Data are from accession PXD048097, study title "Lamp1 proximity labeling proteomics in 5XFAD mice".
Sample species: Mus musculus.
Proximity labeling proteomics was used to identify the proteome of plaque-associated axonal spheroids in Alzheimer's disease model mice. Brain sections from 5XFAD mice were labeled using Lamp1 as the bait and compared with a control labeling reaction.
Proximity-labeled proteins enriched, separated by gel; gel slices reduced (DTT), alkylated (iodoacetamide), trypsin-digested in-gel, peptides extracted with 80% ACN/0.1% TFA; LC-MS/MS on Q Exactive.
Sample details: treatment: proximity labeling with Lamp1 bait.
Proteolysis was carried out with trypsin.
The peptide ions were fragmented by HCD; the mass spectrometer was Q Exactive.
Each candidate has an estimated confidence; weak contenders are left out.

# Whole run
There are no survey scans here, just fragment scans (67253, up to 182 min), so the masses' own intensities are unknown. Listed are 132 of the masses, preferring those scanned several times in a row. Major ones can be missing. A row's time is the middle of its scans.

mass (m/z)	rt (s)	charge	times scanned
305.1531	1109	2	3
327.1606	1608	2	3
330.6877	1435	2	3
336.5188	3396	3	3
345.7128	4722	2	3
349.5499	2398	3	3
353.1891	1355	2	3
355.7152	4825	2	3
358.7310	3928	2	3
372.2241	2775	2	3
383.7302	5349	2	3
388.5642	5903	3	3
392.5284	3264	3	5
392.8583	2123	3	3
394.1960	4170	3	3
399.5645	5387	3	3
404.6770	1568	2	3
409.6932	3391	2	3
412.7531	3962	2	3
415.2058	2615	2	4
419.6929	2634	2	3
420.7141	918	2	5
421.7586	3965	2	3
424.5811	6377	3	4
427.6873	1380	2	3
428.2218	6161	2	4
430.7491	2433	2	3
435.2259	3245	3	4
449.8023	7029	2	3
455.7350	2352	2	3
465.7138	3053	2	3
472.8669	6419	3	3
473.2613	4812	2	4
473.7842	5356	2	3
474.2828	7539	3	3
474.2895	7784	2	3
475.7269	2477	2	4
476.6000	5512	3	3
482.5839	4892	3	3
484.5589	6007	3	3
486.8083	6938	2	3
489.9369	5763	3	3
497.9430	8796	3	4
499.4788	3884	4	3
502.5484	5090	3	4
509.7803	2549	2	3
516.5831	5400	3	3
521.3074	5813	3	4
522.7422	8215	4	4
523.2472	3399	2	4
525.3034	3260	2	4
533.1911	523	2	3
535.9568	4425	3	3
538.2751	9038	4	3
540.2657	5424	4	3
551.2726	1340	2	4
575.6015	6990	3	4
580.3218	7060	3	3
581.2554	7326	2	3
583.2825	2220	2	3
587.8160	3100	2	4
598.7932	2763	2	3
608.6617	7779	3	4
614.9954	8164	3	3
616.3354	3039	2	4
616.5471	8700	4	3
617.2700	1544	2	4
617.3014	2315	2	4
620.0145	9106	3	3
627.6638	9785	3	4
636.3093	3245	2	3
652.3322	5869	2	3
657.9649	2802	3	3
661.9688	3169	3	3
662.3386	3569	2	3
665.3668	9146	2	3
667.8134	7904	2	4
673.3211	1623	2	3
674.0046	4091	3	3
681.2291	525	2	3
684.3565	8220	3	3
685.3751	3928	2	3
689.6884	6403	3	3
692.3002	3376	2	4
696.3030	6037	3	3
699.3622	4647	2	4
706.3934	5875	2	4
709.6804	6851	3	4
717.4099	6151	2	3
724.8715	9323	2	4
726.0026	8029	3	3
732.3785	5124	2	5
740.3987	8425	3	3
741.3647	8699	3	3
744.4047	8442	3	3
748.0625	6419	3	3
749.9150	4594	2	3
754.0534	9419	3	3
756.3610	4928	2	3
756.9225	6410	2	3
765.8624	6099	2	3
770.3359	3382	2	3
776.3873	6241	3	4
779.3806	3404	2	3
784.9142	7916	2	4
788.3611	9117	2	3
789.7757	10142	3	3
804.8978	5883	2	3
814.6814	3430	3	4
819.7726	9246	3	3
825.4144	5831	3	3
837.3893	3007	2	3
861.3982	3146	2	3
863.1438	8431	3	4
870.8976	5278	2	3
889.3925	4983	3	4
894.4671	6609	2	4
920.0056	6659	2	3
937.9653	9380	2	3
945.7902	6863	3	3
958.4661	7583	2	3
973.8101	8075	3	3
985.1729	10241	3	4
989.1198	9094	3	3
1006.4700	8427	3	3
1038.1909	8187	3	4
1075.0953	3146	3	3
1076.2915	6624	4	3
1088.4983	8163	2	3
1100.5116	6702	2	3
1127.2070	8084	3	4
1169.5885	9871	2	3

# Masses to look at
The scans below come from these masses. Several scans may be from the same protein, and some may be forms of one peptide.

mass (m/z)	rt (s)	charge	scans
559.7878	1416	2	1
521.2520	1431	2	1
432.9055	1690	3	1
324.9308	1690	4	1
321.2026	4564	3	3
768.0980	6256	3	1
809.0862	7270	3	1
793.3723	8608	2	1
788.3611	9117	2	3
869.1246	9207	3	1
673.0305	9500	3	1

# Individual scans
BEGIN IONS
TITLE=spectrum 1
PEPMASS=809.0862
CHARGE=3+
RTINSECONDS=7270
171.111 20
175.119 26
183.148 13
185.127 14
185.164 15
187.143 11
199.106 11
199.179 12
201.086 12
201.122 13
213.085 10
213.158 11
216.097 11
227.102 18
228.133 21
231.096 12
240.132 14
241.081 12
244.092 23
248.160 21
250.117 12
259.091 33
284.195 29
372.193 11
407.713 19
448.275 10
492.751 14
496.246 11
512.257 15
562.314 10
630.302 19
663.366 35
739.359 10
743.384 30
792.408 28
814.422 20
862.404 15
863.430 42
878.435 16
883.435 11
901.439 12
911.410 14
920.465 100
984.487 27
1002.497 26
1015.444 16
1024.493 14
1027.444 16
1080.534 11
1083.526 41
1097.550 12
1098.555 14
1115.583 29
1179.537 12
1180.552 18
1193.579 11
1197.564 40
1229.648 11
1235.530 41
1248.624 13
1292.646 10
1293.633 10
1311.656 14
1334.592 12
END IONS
Ions assigned: 248.160 = y2 | 448.275 = y4 | 562.314 = y5 | 663.366 = y6 | 792.408 = y7 | 920.465 = y9 | 1083.526 = y10 | 1197.564 = y11 | 630.302 = b5 | 743.384 = b6 | 372.193 = b6^2 | 814.422 = b7 | 407.713 = b7^2 | 1002.497 = b9 | 1115.583 = b10 | 1180.552 = y11-NH3 | 1292.646 = y12-H2O | 1293.633 = y12-NH3 | 883.435 = b8-H2O | 984.487 = b9-H2O | 492.751 = b9-H2O^2 | 1098.555 = b10-NH3 | 1080.534 = b20-H2O^2 | 185.127 = internal IA | 201.086 = internal AE | 201.122 = internal TV | 213.085 = internal ET-H2O | 216.097 = internal TN | 228.133 = internal LN | 231.096 = internal ET
Candidate peptides:
- KNQMQIASTLLNYGAETNTVTK (99%)
Source protein: Ankyrin-2 (Ank2, Q8C8R3)

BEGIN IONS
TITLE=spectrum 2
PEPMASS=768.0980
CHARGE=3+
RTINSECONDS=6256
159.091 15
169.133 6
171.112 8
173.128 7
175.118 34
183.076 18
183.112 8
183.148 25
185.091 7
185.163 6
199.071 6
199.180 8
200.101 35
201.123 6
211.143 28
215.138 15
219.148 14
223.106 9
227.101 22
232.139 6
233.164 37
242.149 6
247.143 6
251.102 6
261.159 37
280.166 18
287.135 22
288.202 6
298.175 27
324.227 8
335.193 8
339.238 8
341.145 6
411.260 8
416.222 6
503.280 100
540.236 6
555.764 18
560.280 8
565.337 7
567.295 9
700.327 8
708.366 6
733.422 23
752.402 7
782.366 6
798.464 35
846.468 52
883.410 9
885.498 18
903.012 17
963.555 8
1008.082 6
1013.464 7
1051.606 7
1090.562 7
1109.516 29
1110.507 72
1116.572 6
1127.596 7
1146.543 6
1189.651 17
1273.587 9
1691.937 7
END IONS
Ions assigned: no ion series assigned
Candidate peptides: unassigned

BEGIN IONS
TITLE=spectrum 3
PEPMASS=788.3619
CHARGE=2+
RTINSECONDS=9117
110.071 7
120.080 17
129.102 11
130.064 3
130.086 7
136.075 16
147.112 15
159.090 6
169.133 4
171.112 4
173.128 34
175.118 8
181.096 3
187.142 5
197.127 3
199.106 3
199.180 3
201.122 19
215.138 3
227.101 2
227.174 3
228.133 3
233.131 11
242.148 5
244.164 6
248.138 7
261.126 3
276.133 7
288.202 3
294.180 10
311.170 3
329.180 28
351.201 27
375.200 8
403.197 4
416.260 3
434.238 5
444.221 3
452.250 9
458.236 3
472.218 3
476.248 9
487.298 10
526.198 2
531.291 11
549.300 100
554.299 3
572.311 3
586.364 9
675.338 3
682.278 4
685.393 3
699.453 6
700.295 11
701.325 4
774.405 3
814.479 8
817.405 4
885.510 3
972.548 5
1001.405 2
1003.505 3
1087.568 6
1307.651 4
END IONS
Ions assigned: 147.112 = y1 | 294.180 = y2 | 351.201 = y3 | 452.250 = y4 | 549.300 = y5 | 700.295 = y6 | 1001.405 = y8 | 201.122 = b2 | 329.180 = b3 | 476.248 = b4 | 129.102 = y1-H2O | 130.086 = y1-NH3 | 434.238 = y4-H2O | 531.291 = y5-H2O | 682.278 = y6-H2O | 311.170 = b3-H2O | 458.236 = b4-H2O | 173.128 = a2 | 171.112 = internal PT-CO | 181.096 = internal PT-H2O | 199.106 = internal PT | 242.148 = internal IQ | 248.138 = internal QF-CO | 276.133 = internal QF | 375.200 = internal QFV | 403.197 = internal PTGF | 120.080 = imm F | 159.090 = imm W
Candidate peptides:
- SIQFVDWC(+47.98)PTGFK (90%)
Source protein: Tubulin alpha-1B chain (Tuba1b, P05213) (or a close relative)

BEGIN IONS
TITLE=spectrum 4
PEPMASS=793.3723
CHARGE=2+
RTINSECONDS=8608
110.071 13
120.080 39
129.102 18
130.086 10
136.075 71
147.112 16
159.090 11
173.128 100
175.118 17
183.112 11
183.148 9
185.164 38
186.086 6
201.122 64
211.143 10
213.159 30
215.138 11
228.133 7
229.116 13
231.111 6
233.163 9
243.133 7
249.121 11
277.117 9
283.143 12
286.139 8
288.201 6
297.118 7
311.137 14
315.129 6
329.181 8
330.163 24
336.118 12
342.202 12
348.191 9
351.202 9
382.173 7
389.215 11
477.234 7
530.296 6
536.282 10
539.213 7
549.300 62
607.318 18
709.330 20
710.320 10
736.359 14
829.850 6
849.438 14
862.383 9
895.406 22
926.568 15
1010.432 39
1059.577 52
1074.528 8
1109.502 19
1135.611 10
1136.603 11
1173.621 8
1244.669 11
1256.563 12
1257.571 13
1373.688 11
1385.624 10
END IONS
Relative to scan 3, this peptide measures about 10.02 Da heavier. The peaks in common include scan 3's b2, y1, y3 and y5.
Ions assigned: 147.112 = y1 | 351.202 = y3 | 549.300 = y5 | 709.330 = y6 | 895.406 = y7 | 1010.432 = y8 | 1109.502 = y9 | 1256.563 = y10 | 1385.624 = y11 | 201.122 = b2 | 330.163 = b3 | 477.234 = b4 | 129.102 = y1-H2O | 130.086 = y1-NH3 | 183.112 = b2-H2O | 173.128 = a2 | 215.138 = internal IQ(+0.98)-CO | 243.133 = internal IQ(+0.98) | 249.121 = internal Q(+0.98)F-CO | 277.117 = internal Q(+0.98)F | 120.080 = imm F | 159.090 = imm W | 1257.571 = y10 M+1
Candidate peptides:
- SIQ(+0.98)FVDWC(+57.02)PTGFK (99%)
Source protein: Tubulin alpha-1B chain (Tuba1b, P05213) (or a close relative)

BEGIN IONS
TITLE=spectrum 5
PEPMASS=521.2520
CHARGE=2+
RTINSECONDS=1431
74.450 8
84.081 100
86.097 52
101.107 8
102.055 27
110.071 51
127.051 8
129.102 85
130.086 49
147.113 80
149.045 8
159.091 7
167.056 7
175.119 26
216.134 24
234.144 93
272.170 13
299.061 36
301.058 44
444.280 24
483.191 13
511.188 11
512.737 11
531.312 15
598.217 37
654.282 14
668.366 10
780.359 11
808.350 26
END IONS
Ions assigned: 147.113 = y1 | 234.144 = y2 | 444.280 = y4 | 531.312 = y5 | 668.366 = y6 | 511.188 = b5 | 598.217 = b6 | 808.350 = b8 | 129.102 = y1-H2O | 130.086 = y1-NH3 | 216.134 = y2-H2O | 127.051 = b2-H2O | 483.191 = a5 | 780.359 = a8 | 512.737 = precursor-NH3^2 | 84.081 = imm K-NH3 | 86.097 = imm L/I | 101.107 = imm K | 110.071 = imm H
Candidate peptides:
- GSDNHSPISK (99%)
Source protein: Contactin-1 (Cntn1, P12960)

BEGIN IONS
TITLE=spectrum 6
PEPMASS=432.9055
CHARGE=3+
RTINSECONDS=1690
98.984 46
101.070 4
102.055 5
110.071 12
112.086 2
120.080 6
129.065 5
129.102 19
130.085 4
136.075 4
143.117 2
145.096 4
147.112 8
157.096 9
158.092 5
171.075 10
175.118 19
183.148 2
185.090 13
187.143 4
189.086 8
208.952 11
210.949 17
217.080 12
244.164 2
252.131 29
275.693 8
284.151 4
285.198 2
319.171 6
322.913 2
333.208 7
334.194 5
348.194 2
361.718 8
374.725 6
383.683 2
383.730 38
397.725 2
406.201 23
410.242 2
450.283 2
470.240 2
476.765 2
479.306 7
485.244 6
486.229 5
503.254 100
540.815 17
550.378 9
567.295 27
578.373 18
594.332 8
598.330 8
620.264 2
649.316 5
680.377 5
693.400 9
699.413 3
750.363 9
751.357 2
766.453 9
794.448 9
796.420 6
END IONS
Ions assigned: 175.118 = y1 | 319.171 = y3 | 406.201 = y4 | 503.254 = y5 | 252.131 = y5^2 | 796.420 = y8 | 476.765 = y9^2 | 540.815 = y10^2 | 217.080 = b2 | 598.330 = b5 | 348.194 = b6^2 | 794.448 = b7 | 397.725 = b7^2 | 158.092 = y1-NH3 | 485.244 = y5-H2O | 486.229 = y5-NH3 | 189.086 = a2 | 766.453 = a7 | 157.096 = internal PS-CO | 185.090 = internal PS | 450.283 = internal RPPV | 479.306 = internal KRPP | 112.086 = imm R-NH3
Candidate peptides:
- TDKRPPVPSSGR (99%)
Source protein: Ankyrin-2 (Ank2, Q8C8R3)

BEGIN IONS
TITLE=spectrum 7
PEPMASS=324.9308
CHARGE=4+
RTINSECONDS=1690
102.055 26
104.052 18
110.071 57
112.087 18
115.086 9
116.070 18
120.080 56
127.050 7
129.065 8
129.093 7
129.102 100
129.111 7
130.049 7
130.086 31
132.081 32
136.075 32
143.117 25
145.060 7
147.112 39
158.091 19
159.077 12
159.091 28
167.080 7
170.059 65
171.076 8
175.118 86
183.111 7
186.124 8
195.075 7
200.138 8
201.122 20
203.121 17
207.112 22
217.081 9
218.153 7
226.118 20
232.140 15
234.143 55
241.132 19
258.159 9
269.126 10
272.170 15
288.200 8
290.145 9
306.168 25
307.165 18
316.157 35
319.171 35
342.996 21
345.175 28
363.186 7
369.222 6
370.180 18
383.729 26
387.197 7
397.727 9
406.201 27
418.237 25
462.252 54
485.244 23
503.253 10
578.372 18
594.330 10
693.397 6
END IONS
Same neutral mass as scan 6, at another charge and at about the same time. Shared peaks include that scan's b2, b7^2, y1, y3, y4 and y5.
Ions assigned: 175.118 = y1 | 232.140 = y2 | 319.171 = y3 | 406.201 = y4 | 503.253 = y5 | 217.081 = b2 | 345.175 = b3 | 397.727 = b7^2 | 158.091 = y1-NH3 | 485.244 = y5-H2O | 112.087 = imm R-NH3
Candidate peptides:
- TDKRPPVPSSGR (99%)
Source protein: Ankyrin-2 (Ank2, Q8C8R3)

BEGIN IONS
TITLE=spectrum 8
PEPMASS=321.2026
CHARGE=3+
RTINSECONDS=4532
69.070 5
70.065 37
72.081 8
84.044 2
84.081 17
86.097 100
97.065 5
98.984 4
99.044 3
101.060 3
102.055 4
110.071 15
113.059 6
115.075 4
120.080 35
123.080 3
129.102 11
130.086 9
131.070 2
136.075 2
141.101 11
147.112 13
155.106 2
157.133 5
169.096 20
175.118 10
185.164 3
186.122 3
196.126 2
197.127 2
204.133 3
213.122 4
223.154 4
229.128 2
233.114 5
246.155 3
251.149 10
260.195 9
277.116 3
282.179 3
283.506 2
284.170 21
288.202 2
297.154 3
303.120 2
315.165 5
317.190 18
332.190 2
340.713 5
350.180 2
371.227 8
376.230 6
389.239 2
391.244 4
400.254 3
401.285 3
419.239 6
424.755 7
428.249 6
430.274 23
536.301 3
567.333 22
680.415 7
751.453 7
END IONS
Ions assigned: 175.118 = y1 | 246.155 = y2 | 317.190 = y3 | 430.274 = y4 | 567.333 = y5 | 284.170 = y5^2 | 680.415 = y6 | 340.713 = y6^2 | 751.453 = y7 | 376.230 = y7^2 | 424.755 = y8^2 | 283.506 = y8^3 | 282.179 = b3 | 229.128 = y2-NH3 | 141.101 = internal PA-CO | 169.096 = internal PA | 223.154 = internal LH-CO | 251.149 = internal LH | 419.239 = internal PALH | 70.065 = imm P | 86.097 = imm L/I | 110.071 = imm H
Candidate peptides:
- LPALHIAAR (99%)
Source protein: Ankyrin-2 (Ank2, Q8C8R3) (or a close relative)
Further peaks fit a co-eluting peptide: KGEIFELK, 3+, precursor 321.85. Ions: 147.112 = y1 | 186.122 = b2 | 260.195 = y2 | 315.165 = b3 | 389.239 = y3 | 428.249 = b4 | 536.301 = y4

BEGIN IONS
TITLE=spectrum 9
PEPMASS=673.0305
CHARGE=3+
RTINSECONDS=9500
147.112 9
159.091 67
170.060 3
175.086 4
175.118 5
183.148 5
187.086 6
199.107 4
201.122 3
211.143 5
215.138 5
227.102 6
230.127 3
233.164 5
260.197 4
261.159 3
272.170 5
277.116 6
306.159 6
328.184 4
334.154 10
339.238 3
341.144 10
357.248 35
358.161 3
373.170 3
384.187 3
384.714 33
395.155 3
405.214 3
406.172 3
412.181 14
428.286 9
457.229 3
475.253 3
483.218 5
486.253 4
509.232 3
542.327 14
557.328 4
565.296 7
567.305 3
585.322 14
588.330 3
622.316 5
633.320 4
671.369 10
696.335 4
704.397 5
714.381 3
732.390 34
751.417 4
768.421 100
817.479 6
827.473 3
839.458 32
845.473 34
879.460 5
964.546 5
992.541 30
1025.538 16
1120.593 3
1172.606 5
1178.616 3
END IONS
Ions assigned: 147.112 = y1 | 260.197 = y2 | 357.248 = y3 | 428.286 = y4 | 542.327 = y5 | 671.369 = y6 | 768.421 = y7 | 384.714 = y7^2 | 839.458 = y8 | 1025.538 = y9 | 1172.606 = y10 | 373.170 = b3 | 187.086 = b3^2 | 486.253 = b4 | 585.322 = b5 | 732.390 = b6 | 845.473 = b7 | 992.541 = b8 | 1178.616 = b9 | 339.238 = y3-H2O | 714.381 = b6-H2O | 557.328 = a5 | 704.397 = a6 | 817.479 = a7 | 964.546 = a8 | 183.148 = internal PL-CO | 199.107 = internal PE-CO | 211.143 = internal PL | 227.102 = internal PE | 233.164 = internal FI-CO | 261.159 = internal FI | 306.159 = internal FW-CO | 328.184 = internal DLV | 334.154 = internal FW | 341.144 = internal PEN | 358.161 = internal EDL | 412.181 = internal APEN | 457.229 = internal EDLV | 475.253 = internal DLVF | 509.232 = internal PENAP | 622.316 = internal PENAPL | 159.091 = imm W
Candidate peptides:
- KEDLVFIFWAPENAPLK (99%)
Source protein: Cofilin-1 (Cfl1, P18760)

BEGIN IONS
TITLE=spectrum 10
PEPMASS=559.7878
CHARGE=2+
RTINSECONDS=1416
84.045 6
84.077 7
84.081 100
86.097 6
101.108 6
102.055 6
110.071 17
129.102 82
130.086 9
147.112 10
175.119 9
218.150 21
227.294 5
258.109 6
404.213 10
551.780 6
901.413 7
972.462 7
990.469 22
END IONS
Ions assigned: 147.112 = y1 | 218.150 = y2 | 404.213 = y4 | 990.469 = y9 | 972.462 = b9 | 129.102 = y1-H2O | 130.086 = y1-NH3 | 101.108 = a1 | 258.109 = internal GEA | 84.045 = imm E-H2O | 84.081 = imm K-NH3 | 86.097 = imm L/I | 102.055 = imm E
Candidate peptides:
- KSEEQIGEAK (90%)
Source protein: Ankyrin-2 (Ank2, Q8C8R3)

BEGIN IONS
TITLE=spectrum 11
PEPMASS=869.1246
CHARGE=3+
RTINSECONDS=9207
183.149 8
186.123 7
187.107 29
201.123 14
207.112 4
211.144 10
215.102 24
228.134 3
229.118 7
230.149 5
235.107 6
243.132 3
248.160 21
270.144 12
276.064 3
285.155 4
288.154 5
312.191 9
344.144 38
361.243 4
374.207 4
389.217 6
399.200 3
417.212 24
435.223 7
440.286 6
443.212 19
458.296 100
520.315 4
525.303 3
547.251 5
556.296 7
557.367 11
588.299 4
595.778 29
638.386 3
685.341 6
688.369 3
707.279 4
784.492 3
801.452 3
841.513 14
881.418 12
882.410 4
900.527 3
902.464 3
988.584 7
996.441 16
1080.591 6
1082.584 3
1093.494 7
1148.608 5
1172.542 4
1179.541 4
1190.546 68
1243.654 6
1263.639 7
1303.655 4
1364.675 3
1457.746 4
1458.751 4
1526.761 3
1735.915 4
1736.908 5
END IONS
Ions assigned: 248.160 = y2 | 361.243 = y3 | 458.296 = y4 | 557.367 = y5 | 784.492 = y7 | 841.513 = y8 | 988.584 = y9 | 1148.608 = y10 | 1263.639 = y11 | 1735.915 = y15 | 215.102 = b2 | 344.144 = b3 | 443.212 = b4 | 556.296 = b5 | 685.341 = b6 | 1080.591 = b10 | 1243.654 = b11 | 1457.746 = b13 | 230.149 = y2-H2O | 440.286 = y4-H2O | 187.107 = a2 | 183.149 = internal PI-CO | 186.123 = internal GK | 201.123 = internal VE-CO | 211.144 = internal PI | 228.134 = internal NL | 229.118 = internal VE | 243.132 = internal LE | 276.064 = internal DC(+57.02) | 285.155 = internal GNL | 312.191 = internal PLT | 374.207 = internal PIY | 588.299 = internal PIYVD | 1458.751 = b13 M+1 | 1736.908 = y15 M+1
Candidate peptides:
- DVEVLEGKPIYVDC(+57.02)FGNLVPLTK (99%)
Source protein: Ankyrin-2 (Ank2, Q8C8R3)

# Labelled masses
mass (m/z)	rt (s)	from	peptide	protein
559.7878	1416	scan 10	KSEEQIGEAK	Ank2
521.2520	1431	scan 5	GSDNHSPISK	Cntn1
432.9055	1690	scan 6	TDKRPPVPSSGR	Ank2
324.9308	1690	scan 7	TDKRPPVPSSGR	Ank2
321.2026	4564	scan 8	LPALHIAAR	Ank2 (or a close relative)
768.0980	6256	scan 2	not assigned	-
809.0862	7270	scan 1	KNQMQIASTLLNYGAETNTVTK	Ank2
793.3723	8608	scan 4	SIQ(+0.98)FVDWC(+57.02)PTGFK	Tuba1b (or a close relative)
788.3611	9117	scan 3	SIQFVDWC(+47.98)PTGFK	Tuba1b (or a close relative)
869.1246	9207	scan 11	DVEVLEGKPIYVDC(+57.02)FGNLVPLTK	Ank2
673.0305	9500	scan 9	KEDLVFIFWAPENAPLK	Cfl1

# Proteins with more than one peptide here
- Scans 1, 6, 7, 8, 10 and 11: 5 peptides of Ankyrin-2 (Ank2, Q8C8R3). These scans cover residues 193-201, 639-660, 1339-1361, 1870-1881 and 2216-2225 of its 3898 residues. 1 of the peptides could also come from a close relative.